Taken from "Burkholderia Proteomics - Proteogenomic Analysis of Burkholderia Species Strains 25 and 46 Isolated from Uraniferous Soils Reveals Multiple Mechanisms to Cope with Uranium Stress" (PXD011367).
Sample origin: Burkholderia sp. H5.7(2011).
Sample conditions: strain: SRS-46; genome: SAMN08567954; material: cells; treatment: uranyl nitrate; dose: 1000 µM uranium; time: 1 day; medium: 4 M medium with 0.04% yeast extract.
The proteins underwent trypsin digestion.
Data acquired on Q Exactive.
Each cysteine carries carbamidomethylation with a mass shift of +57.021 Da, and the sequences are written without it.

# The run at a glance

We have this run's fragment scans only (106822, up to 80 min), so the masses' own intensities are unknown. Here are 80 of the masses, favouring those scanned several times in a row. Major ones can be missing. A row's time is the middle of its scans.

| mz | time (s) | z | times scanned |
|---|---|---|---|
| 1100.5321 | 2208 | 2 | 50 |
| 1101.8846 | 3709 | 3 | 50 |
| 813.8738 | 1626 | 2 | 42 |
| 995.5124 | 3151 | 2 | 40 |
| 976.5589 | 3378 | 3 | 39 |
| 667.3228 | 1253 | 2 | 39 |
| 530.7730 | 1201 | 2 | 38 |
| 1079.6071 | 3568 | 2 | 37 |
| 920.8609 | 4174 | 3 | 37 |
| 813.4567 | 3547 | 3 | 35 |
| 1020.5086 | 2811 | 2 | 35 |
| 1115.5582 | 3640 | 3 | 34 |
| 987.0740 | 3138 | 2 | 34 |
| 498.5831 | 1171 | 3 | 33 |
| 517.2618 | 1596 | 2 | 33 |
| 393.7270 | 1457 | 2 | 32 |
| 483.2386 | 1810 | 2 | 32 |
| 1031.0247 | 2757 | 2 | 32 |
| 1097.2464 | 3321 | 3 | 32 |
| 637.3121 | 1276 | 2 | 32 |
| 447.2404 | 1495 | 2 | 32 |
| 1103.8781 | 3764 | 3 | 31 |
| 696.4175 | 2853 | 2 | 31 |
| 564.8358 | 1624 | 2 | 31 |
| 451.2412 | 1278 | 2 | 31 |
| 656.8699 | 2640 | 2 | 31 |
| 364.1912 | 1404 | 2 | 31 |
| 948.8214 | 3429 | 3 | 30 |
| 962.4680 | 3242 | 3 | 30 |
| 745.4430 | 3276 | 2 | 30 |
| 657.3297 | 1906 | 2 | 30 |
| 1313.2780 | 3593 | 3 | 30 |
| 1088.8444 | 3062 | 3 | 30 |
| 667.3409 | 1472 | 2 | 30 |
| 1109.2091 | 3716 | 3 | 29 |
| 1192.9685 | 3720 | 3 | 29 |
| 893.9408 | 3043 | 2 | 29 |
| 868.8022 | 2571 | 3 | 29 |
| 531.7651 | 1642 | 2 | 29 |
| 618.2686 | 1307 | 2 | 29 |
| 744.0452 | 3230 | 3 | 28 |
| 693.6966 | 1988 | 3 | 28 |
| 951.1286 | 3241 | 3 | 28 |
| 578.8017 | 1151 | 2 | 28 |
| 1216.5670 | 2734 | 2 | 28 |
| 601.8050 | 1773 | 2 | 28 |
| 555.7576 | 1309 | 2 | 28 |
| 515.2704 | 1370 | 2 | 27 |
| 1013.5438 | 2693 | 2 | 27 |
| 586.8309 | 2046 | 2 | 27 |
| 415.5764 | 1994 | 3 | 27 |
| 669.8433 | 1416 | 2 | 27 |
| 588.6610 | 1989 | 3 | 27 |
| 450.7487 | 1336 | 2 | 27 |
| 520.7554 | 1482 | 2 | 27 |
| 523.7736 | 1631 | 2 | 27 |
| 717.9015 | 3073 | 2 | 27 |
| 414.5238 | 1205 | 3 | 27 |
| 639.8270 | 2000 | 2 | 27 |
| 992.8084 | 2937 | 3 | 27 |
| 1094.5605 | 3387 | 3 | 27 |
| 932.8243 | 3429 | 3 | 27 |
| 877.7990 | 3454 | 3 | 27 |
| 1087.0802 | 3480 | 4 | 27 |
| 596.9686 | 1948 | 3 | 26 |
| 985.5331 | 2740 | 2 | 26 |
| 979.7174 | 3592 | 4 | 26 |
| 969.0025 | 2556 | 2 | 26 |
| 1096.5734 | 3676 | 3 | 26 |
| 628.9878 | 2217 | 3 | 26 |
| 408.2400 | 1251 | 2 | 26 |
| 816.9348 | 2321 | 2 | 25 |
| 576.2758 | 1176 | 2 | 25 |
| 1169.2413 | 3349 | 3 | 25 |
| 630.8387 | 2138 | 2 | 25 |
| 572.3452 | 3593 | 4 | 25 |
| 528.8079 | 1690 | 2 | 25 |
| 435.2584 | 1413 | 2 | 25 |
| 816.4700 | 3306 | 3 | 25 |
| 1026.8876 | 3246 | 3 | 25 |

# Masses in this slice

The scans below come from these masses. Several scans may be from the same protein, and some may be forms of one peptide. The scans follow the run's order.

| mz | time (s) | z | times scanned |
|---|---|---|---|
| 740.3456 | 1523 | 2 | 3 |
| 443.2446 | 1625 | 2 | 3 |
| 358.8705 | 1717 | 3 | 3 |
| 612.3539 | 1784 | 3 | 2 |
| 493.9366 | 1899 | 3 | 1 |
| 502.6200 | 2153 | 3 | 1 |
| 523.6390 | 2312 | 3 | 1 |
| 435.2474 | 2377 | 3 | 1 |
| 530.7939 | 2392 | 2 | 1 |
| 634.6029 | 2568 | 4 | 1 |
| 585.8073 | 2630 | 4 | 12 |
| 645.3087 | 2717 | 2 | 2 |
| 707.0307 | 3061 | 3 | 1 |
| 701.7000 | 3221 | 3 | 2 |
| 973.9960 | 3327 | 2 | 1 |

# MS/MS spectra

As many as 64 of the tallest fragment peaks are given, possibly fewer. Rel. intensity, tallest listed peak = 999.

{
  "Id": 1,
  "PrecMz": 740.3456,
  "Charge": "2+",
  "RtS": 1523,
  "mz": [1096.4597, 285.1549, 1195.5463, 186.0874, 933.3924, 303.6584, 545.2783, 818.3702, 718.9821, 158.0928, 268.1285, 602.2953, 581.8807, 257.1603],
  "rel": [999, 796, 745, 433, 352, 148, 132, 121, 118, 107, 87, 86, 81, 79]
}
Ranking: no reliable match

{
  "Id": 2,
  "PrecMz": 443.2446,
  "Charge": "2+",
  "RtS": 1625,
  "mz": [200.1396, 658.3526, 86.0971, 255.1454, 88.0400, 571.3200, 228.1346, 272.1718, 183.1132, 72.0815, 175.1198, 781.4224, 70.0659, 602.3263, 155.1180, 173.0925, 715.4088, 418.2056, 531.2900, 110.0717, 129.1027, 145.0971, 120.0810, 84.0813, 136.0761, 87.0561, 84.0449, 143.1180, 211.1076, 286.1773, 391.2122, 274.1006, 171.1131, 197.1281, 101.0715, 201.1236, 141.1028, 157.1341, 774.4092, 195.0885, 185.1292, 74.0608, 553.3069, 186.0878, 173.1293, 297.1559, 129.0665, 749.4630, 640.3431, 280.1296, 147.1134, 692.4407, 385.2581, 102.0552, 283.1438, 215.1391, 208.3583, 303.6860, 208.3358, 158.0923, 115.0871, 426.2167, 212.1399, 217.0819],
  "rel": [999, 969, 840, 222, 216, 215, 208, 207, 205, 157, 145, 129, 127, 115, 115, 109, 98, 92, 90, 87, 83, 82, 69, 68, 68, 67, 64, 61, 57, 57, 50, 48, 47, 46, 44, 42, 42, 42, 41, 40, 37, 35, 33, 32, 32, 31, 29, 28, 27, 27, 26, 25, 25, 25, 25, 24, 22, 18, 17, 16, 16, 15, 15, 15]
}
Ranking: {"NLSEGIPR": "99%"}
Protein: Cell shape-determining protein MreB (mreB_2, A0A081V893, Burkholderia cepacia)
Ions assigned:
200.14,a2
658.35,y6
86.10,L/I immonium
255.15,y2-NH3
571.32,y5
228.13,b2
272.17,y2
183.11,int(LS-H2O)
175.12,y1
70.07,P immonium
87.06,a1
84.04,E-H2O immonium
143.12,int(GI-CO)
211.11,b2-NH3
171.11,int(GI)
201.12,int(LS)
553.31,y5-H2O
173.13,int(LS-CO)
297.16,b3-H2O
640.34,y6-H2O
385.26,y3
102.06,E immonium
158.09,y1-NH3
217.08,int(SE)

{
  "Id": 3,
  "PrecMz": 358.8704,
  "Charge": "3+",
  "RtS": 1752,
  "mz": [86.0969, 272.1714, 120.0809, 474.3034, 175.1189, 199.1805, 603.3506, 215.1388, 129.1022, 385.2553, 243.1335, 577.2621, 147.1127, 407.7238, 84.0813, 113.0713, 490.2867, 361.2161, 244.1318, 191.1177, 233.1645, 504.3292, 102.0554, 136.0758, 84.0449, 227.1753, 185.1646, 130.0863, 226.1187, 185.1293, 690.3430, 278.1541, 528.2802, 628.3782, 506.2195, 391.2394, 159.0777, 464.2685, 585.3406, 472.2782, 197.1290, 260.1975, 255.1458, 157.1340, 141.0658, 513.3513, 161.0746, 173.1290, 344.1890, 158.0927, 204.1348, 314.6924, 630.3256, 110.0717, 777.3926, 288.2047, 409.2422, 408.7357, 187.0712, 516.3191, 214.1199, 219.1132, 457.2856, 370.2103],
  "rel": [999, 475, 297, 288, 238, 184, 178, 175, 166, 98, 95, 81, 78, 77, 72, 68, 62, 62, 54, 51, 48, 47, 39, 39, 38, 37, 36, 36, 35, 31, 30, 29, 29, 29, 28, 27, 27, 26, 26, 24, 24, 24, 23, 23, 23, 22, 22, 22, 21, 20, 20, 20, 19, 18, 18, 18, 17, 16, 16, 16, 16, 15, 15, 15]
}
Ranking: {"FLGEDKPLR": "99%"}
Protein: Septum site-determining protein MinD (minD, A0A106K0F6, Burkholderia ubonensis)
Ions assigned:
86.10,L/I immonium
120.08,F immonium
175.12,y1
385.26,y3
407.72,y7++
84.08,K-NH3 immonium
233.16,a2
102.06,E immonium
84.04,E-H2O immonium
690.34,b6
628.38,y5
464.27,y8++
513.35,y4
158.09,y1-NH3
314.69,y5++
288.20,y2
370.21,y6-H2O++

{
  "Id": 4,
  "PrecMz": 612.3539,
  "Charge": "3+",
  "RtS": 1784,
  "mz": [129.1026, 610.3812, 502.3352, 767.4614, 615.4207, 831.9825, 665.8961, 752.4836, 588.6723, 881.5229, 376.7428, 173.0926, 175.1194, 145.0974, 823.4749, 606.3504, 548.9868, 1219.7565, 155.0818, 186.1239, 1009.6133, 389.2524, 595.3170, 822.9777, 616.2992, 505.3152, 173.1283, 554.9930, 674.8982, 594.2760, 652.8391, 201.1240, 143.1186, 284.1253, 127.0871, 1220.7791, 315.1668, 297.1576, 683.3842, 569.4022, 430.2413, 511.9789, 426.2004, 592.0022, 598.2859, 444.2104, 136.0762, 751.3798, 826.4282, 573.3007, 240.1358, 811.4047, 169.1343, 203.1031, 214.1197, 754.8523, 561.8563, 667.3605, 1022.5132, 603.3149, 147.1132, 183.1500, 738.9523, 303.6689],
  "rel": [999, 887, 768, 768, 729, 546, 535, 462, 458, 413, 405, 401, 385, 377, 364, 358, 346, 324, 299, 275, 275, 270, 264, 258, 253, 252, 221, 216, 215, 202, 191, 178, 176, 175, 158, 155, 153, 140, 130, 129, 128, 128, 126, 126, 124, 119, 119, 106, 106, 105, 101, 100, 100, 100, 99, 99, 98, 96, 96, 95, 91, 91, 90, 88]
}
Ranking: no confident match

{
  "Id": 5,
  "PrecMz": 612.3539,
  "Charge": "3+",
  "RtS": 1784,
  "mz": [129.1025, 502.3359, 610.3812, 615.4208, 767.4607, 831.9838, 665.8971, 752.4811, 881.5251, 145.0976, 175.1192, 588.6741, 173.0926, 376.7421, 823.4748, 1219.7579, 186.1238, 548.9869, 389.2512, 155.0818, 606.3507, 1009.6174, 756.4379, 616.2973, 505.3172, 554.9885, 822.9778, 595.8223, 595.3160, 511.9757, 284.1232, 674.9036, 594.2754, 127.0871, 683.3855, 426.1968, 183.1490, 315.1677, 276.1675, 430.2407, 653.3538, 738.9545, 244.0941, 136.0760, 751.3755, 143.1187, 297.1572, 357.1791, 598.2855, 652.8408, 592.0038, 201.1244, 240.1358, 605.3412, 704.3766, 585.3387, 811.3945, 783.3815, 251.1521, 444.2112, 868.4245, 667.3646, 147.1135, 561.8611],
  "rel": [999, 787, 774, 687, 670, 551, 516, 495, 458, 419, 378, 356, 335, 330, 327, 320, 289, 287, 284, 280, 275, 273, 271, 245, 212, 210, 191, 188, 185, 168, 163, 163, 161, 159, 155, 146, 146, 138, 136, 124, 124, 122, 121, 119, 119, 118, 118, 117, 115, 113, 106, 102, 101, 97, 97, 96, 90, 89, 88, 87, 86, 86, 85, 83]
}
Ranking: unidentified

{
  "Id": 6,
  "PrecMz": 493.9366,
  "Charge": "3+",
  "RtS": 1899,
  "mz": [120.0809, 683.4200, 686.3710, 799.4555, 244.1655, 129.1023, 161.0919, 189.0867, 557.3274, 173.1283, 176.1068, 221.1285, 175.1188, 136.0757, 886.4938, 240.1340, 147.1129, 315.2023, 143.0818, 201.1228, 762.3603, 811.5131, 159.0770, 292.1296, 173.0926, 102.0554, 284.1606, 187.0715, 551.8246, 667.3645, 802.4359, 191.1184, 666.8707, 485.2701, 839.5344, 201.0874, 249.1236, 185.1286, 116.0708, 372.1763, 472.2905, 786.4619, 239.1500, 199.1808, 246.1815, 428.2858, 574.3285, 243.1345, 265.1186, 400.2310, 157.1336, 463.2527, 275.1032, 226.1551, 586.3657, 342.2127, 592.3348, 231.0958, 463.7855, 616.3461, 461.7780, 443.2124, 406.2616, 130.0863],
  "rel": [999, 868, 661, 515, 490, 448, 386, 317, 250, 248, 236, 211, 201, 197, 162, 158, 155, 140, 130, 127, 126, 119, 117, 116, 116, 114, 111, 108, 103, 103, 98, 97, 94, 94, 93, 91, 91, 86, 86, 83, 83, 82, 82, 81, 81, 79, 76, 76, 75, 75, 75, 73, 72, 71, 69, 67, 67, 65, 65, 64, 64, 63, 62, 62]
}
Ranking: {"FTEYQKPGLLQR": "99%"}
Protein: Septum site-determining protein MinD (minD, A0A106K0F6, Burkholderia ubonensis)
Ions assigned:
120.08,F immonium
683.42,y6
221.13,a2
175.12,y1
136.08,Y immonium
811.51,y7
102.06,E immonium
551.82,y9++
666.87,y11++
249.12,b2
586.37,y5
342.21,y6++
616.35,y10++
461.78,y8-NH3++
406.26,y7++

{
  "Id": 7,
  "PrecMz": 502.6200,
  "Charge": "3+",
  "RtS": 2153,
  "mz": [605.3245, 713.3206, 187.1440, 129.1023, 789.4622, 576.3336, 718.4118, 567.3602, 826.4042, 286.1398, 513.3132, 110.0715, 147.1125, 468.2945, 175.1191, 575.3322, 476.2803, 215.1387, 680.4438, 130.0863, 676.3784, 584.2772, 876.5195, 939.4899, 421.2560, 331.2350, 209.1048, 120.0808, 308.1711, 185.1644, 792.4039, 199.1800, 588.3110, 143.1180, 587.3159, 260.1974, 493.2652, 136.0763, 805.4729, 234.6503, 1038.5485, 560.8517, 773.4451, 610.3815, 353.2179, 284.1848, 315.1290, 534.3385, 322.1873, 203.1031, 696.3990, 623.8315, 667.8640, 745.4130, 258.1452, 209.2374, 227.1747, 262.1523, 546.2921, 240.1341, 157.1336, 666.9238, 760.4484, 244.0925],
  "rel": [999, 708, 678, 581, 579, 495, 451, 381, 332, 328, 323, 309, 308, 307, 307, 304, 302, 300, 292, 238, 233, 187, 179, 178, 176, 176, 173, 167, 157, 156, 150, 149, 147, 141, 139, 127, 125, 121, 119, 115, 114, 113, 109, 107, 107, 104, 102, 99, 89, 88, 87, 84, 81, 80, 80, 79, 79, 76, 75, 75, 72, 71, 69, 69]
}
Ranking: {"NTRPDELLVHAIK": "99%"}
Protein: acetyl-CoA C-acyltransferase (JAO13_16475, A0A8I1DN36, Burkholderia cepacia)
Ions assigned:
713.32,b6
129.10,y1-H2O
567.36,y5
826.40,b7
110.07,H immonium
147.11,y1
468.29,y4
680.44,y6
130.09,y1-NH3
584.28,b5
939.49,b8
421.26,int(LVHA)
331.24,y3
308.17,int(VHA)
588.31,b10++
260.20,y2
234.65,y4++
1038.55,b9
284.18,y5++
322.19,int(HAI)
696.40,y12++
623.83,b11++

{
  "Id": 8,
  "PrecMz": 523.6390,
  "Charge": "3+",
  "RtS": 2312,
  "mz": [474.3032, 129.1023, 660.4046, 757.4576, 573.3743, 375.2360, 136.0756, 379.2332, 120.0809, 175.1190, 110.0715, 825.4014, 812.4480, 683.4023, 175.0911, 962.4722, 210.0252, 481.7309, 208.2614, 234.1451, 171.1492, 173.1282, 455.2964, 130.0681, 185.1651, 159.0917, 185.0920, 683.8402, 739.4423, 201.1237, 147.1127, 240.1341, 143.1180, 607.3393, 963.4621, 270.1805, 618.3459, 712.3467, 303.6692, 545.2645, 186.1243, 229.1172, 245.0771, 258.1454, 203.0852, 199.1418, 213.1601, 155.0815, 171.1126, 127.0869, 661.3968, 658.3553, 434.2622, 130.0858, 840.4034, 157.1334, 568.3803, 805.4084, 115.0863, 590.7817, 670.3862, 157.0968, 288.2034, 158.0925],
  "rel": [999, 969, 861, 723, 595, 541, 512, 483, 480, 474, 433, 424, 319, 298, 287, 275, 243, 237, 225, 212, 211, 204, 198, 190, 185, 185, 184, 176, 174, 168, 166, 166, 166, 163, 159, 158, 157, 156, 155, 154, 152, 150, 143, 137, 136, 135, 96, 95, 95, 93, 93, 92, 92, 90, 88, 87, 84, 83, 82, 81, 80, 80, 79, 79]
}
Ranking: {"GKGIVLDEPSVVSIR": "99%"}
Protein: Cell shape-determining protein MreB (mreB_2, A0A081V893, Burkholderia cepacia)
Ions assigned:
474.30,y4
660.40,y6
757.46,y7
573.37,y5
375.24,y3
379.23,y7++
175.12,y1
812.45,b8
683.40,b7
173.13,int(SI-CO)
455.30,b5
185.17,int(IV-CO)
185.09,int(PS)
739.44,y7-H2O
201.12,int(SI)
143.12,int(GI-CO)
607.34,y11++
270.18,int(GIV)
186.12,b2
229.12,int(LD)
245.08,int(DE)
213.16,int(IV)
171.11,int(GI)
568.38,b6
157.10,int(PS-CO)
288.20,y2
158.09,y1-NH3

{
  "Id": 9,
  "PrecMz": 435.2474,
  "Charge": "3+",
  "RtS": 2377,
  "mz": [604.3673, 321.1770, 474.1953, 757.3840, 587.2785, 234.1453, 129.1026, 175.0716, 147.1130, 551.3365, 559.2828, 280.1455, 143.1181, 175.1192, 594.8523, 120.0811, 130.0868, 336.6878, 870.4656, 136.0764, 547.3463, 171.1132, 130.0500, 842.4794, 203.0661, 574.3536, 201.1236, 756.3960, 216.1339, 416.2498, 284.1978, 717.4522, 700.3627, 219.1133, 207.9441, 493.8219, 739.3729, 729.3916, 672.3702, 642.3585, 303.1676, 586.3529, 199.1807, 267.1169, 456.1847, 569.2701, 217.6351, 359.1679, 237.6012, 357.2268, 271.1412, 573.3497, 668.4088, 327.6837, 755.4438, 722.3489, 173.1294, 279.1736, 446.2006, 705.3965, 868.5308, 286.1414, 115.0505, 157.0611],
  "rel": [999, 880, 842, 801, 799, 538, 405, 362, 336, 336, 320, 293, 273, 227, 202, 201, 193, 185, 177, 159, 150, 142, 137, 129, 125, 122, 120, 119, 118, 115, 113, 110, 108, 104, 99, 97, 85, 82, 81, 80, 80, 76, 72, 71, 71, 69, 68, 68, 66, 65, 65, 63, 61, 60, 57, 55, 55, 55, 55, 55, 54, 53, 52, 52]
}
Ranking: {"DSDRILGILSSK": "99%"}
Protein: Septum site-determining protein MinD (minD, A0A106K0F6, Burkholderia ubonensis)
Ions assigned:
604.37,y6
321.18,y3
474.20,b4
757.38,b7
587.28,b5
234.15,y2
129.10,y1-H2O
175.07,a2
147.11,y1
551.34,y10++
559.28,a5
143.12,int(LG-CO)
594.85,y11++
130.09,y1-NH3
870.47,b8
547.35,y5
171.11,int(LG)
842.48,a8
203.07,b2
201.12,int(LS)
216.13,y2-H2O
416.25,y4-H2O
284.20,int(ILG)
717.45,y7
700.36,b6
493.82,y9++
739.37,b7-H2O
729.39,a7
672.37,a6
303.17,y3-H2O
586.35,y6-H2O
456.18,b4-H2O
569.27,b5-H2O
217.64,y4++
359.17,int(SDR)
237.60,b4++
173.13,int(LS-CO)
446.20,a4

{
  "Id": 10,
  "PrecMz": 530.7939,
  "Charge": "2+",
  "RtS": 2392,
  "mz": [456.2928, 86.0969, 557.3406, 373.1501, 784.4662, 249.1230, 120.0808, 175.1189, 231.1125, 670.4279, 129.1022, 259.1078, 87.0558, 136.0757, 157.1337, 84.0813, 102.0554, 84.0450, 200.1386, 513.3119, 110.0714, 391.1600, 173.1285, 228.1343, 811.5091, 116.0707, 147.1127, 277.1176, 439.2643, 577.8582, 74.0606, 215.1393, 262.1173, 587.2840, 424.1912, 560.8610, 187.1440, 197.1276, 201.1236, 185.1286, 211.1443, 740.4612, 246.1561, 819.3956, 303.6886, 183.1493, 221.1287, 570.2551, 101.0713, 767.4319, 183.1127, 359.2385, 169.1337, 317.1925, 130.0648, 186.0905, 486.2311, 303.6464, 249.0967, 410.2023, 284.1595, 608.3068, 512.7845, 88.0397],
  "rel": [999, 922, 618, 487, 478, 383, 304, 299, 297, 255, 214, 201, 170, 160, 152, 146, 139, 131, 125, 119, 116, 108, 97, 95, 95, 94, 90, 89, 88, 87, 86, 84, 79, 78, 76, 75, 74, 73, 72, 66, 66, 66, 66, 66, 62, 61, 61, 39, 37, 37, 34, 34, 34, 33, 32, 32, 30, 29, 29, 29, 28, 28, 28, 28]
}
Ranking: {"EFNLTPLAR": "99%"}
Protein: acetyl-CoA C-acyltransferase (JAO13_16475, A0A8I1DN36, Burkholderia cepacia)
Ions assigned:
456.29,y4
86.10,L/I immonium
557.34,y5
373.15,b3-H2O
784.47,y7
249.12,a2
120.08,F immonium
175.12,y1
670.43,y6
259.11,b2-H2O
87.06,N immonium
157.13,int(LA-CO)
102.06,a1
84.05,E-H2O immonium
200.14,int(NL-CO)
391.16,b3
228.13,int(NL)
277.12,b2
439.26,y4-NH3
74.06,T immonium
215.14,int(LT)
262.12,int(FN)
587.28,b5-H2O
187.14,int(LT-CO)
197.13,int(LT-H2O)
185.13,int(LA)
211.14,int(PL)
246.16,y2
183.15,int(PL-CO)
359.24,y3
486.23,b4-H2O

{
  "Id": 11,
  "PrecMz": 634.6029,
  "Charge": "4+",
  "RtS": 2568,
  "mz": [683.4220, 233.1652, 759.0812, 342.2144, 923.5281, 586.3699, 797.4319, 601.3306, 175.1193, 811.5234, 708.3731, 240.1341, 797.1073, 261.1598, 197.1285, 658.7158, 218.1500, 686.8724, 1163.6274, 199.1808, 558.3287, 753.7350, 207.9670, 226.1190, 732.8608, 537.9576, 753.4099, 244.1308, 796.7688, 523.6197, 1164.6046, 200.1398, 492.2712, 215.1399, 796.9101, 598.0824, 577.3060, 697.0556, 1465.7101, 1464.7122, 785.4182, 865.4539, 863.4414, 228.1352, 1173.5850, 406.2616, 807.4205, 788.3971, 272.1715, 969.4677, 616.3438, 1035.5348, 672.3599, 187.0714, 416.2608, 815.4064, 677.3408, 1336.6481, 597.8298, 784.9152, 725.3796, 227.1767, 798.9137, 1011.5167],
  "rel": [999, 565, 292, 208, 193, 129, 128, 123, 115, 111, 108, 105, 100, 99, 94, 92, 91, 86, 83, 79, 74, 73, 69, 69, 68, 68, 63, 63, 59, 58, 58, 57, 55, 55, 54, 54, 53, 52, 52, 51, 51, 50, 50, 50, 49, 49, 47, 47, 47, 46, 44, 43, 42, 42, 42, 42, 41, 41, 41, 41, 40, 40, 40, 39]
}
Compared with scan 6, this peptide measures about 1055.59 Da heavier. Shared peaks include scan 6's y1, y5, y6, y6++, y7, y7++ and y10++.
Ranking: {"FLGEDKPLRFTEYQKPGLLQR": "99%"}
Protein: Septum site-determining protein MinD (minD, A0A106K0F6, Burkholderia ubonensis)
Ions assigned:
683.42,y6
233.17,a2
759.08,y19+++
342.21,y6++
923.53,y15++
586.37,y5
175.12,y1
811.52,y7
708.37,b12-H2O++
797.11,y20+++ isotope
261.16,b2
658.72,y16+++
199.18,int(LL-CO)
244.13,int(DK)
796.77,y20+++
598.08,y20++++ isotope
697.06,y17+++
406.26,y7++
616.34,y10++
187.07,int(GE)
416.26,y3
597.83,y20++++
227.18,int(LL)
798.91,b13++

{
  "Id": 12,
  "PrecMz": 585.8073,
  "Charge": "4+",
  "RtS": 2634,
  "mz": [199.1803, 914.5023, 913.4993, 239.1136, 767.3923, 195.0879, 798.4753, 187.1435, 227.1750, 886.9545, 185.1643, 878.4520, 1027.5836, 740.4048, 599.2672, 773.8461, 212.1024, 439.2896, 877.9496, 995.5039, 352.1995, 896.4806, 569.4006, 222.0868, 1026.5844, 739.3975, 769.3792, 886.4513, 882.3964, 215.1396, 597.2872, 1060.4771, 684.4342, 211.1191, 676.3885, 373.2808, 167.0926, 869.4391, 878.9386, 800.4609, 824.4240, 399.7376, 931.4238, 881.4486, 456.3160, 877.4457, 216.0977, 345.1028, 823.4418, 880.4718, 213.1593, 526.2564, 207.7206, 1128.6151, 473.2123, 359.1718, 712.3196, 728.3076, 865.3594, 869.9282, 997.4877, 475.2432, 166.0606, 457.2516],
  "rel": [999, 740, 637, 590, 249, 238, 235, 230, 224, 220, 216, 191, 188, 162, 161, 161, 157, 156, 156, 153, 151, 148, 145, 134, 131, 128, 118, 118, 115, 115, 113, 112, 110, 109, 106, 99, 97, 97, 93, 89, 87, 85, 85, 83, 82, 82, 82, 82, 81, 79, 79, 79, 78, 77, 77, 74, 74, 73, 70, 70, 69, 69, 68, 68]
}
Ranking: unknown

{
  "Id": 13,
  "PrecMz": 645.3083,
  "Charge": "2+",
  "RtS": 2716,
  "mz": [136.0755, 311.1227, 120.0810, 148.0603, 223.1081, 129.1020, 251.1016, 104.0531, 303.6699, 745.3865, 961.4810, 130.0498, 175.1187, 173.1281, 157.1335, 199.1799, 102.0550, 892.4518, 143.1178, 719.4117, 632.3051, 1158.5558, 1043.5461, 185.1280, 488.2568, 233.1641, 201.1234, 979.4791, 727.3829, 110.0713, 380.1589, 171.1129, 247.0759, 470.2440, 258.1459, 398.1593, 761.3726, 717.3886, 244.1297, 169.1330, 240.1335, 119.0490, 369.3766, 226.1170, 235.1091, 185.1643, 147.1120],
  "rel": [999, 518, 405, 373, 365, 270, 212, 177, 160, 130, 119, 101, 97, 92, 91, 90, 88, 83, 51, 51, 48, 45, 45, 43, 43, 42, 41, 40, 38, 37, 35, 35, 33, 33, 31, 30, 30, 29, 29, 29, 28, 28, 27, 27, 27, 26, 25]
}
Ranking: {"MDKLGSIFSYE": "99%"}
Protein: Cell shape-determining protein MreB (mreB_2, A0A081V893, Burkholderia cepacia)
Ions assigned:
136.08,Y immonium
311.12,y2
120.08,F immonium
148.06,y1
223.11,int(SY-CO)
251.10,int(SY)
104.05,M immonium
745.39,b7
961.48,b9-H2O
130.05,y1-H2O
173.13,int(SI-CO)
102.06,E immonium
892.45,b8
143.12,int(LG-CO)
632.31,b6
1158.56,y10
1043.55,y9
488.26,b4
201.12,int(SI)
979.48,b9
727.38,b7-H2O
171.11,int(LG)
247.08,b2
470.24,b4-H2O
258.15,int(LGS)
398.16,y3
244.13,int(DK)
240.13,int(LGS-H2O)
235.11,int(FS)

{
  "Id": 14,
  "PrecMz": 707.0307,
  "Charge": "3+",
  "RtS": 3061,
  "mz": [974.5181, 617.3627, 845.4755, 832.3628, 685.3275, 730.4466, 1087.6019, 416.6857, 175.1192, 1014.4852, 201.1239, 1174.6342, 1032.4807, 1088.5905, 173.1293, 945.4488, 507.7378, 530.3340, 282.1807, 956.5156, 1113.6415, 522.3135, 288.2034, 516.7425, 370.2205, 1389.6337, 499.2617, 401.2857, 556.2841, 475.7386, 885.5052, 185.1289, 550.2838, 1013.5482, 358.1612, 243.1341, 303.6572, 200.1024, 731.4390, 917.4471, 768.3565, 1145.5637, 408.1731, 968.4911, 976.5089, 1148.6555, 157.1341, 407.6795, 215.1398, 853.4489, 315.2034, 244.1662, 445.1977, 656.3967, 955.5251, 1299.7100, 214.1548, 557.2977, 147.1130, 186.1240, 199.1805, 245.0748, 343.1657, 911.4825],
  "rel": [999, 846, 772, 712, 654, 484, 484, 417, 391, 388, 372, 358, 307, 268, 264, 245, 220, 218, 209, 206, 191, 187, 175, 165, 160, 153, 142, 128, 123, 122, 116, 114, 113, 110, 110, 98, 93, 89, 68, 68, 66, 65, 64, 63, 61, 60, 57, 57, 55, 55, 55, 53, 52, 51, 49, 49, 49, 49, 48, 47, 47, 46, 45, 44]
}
Ranking: {"RVNEGEM[Oxidation]LSLEDISEILR": "99%"}
Protein: Septum site-determining protein MinD (minD, A0A106K0F6, Burkholderia ubonensis)
Ions assigned:
974.52,y8
617.36,y5
845.48,y7
832.36,b7
685.33,b6
730.45,y6
1087.60,y9
416.69,b7++
175.12,y1
201.12,int(LS)
1174.63,y10
1032.48,b9
173.13,int(LS-CO)
945.45,b8
507.74,b9-H2O++
530.33,y4
288.20,y2
516.74,b9++
370.22,b3
1389.63,b12
499.26,b4
401.29,y3
556.28,b5
358.16,int(LED)
243.13,int(LE)
917.45,a8
1145.56,b10
408.17,b7-NH3++
407.68,b7-H2O++
215.14,int(LE-CO)
245.07,int(ED)
343.17,b6++

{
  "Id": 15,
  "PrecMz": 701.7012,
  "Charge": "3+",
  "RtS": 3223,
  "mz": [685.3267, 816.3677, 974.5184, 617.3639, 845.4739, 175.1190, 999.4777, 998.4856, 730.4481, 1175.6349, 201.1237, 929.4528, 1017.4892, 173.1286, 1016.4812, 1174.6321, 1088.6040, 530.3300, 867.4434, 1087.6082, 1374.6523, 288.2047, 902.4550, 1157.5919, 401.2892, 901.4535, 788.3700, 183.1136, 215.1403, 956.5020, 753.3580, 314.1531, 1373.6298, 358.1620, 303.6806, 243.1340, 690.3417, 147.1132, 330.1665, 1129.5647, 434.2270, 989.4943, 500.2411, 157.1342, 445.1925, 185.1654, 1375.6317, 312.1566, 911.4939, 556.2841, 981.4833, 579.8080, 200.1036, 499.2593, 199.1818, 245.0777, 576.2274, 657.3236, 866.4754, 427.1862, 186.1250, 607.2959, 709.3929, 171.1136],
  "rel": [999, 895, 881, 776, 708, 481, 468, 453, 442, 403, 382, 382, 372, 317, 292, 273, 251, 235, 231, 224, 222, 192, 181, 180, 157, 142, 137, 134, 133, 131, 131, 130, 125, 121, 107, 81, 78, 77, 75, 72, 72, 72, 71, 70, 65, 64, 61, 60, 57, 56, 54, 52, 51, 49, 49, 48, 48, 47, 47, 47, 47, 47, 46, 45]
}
Compared with scan 14, the neutral mass is about 15.99 Da lighter. Recurring here: scan 14's y3, y4, y5, y6, y7, y8, y9 and y10. Shifted by that mass: scan 14's b7 to 816.37, b8 to 929.45, b9 to 1016.48, b10 to 1129.56, b12 to 1373.63.
Ranking: {"RVNEGEMLSLEDISEILR": "99%"}
Protein: Septum site-determining protein MinD (minD, A0A106K0F6, Burkholderia ubonensis)
Ions assigned:
685.33,b6
816.37,b7
974.52,y8
617.36,y5
845.47,y7
175.12,y1
998.49,b9-H2O
730.45,y6
201.12,int(LS)
929.45,b8
1017.49,b9 isotope
173.13,int(LS-CO)
1016.48,b9
1174.63,y10
1088.60,y9 isotope
530.33,y4
867.44,y15++
1087.61,y9
288.20,y2
1157.59,y10-NH3
401.29,y3
901.45,a8
788.37,a7
183.11,int(LS-H2O)
215.14,int(LE-CO)
956.50,y8-H2O
1373.63,b12
358.16,int(LED)
243.13,int(LE)
330.17,int(SLE)
1129.56,b10
445.19,int(SLED)
312.16,int(SLE-H2O)
556.28,b5
499.26,b4
245.08,int(ED)

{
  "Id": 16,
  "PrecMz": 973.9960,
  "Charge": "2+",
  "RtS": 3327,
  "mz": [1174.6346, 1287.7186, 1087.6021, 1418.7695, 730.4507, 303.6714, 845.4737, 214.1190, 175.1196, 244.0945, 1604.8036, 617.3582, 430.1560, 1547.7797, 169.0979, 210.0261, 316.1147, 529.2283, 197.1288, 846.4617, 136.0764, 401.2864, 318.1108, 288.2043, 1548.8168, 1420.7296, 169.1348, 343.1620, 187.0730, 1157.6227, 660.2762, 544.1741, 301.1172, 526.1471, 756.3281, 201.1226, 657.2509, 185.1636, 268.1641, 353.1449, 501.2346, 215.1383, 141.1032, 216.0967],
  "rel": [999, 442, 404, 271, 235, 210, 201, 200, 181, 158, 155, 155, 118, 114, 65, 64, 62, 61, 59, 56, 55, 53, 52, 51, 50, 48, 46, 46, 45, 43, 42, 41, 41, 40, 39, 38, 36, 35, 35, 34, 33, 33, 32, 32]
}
Compared with scan 15, this peptide measures about 156.10 Da lighter. The peaks in common include that scan's y1, y2, y3, y5, y6, y7, y9 and y10. Moved by the same mass: that scan's b4 to 343.16 (b3 here), b6 to 529.23 (b5 here), b7 to 660.28 (b6 here).
Ranking: {"VNEGEMLSLEDISEILR": "99%"}
Protein: Septum site-determining protein MinD (minD, A0A106K0F6, Burkholderia ubonensis)
Ions assigned:
1174.63,y10
1287.72,y11
1087.60,y9
1418.77,y12
730.45,y6
845.47,y7
214.12,b2
175.12,y1
244.09,int(NE)
1604.80,y14
617.36,y5
430.16,int(NEGE)
1547.78,y13
316.11,int(EGE)
529.23,b5
401.29,y3
318.11,int(GEM)
288.20,y2
343.16,b3
187.07,int(EG)
1157.62,y10-NH3
660.28,b6
301.12,int(NEG)
756.33,b7-NH3
201.12,int(LS)
501.23,a5
216.10,int(NE-CO)

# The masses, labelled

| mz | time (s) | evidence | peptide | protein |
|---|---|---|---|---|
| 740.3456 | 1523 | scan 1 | unlabelled | - |
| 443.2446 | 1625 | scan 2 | NLSEGIPR | Cell shape-determining protein MreB (A0A081V893) |
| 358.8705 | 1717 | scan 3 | FLGEDKPLR | minD |
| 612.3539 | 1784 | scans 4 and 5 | unlabelled | - |
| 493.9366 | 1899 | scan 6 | FTEYQKPGLLQR | minD |
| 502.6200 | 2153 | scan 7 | NTRPDELLVHAIK | acetyl-CoA C-acyltransferase (A0A8I1DN36) |
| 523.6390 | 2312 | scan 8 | GKGIVLDEPSVVSIR | Cell shape-determining protein MreB (A0A081V893) |
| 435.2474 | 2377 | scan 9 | DSDRILGILSSK | minD |
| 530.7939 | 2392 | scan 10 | EFNLTPLAR | acetyl-CoA C-acyltransferase (A0A8I1DN36) |
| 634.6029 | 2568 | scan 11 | FLGEDKPLRFTEYQKPGLLQR | minD |
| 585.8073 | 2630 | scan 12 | unlabelled | - |
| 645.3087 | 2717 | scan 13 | MDKLGSIFSYE | Cell shape-determining protein MreB (A0A081V893) |
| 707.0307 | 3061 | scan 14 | RVNEGEM[Oxidation]LSLEDISEILR | minD |
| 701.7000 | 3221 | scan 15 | RVNEGEMLSLEDISEILR | minD |
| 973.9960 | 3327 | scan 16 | VNEGEMLSLEDISEILR | minD |

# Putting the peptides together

- Scans 2, 8 and 13: 3 peptides of Cell shape-determining protein MreB (mreB_2, A0A081V893, Burkholderia cepacia). These scans cover residues 28-42, 241-248 and 337-347 of its 347 residues.
- Scans 3, 6, 9, 11, 14, 15 and 16: 6 peptides of Septum site-determining protein MinD (minD, A0A106K0F6, Burkholderia ubonensis). These scans cover residues 152-163, 187-204 and 246-266 of its 271 residues.
- Scans 7 and 10: 2 peptides of acetyl-CoA C-acyltransferase (JAO13_16475, A0A8I1DN36, Burkholderia cepacia). These scans cover residues 28-40 and 273-281 of its 399 residues.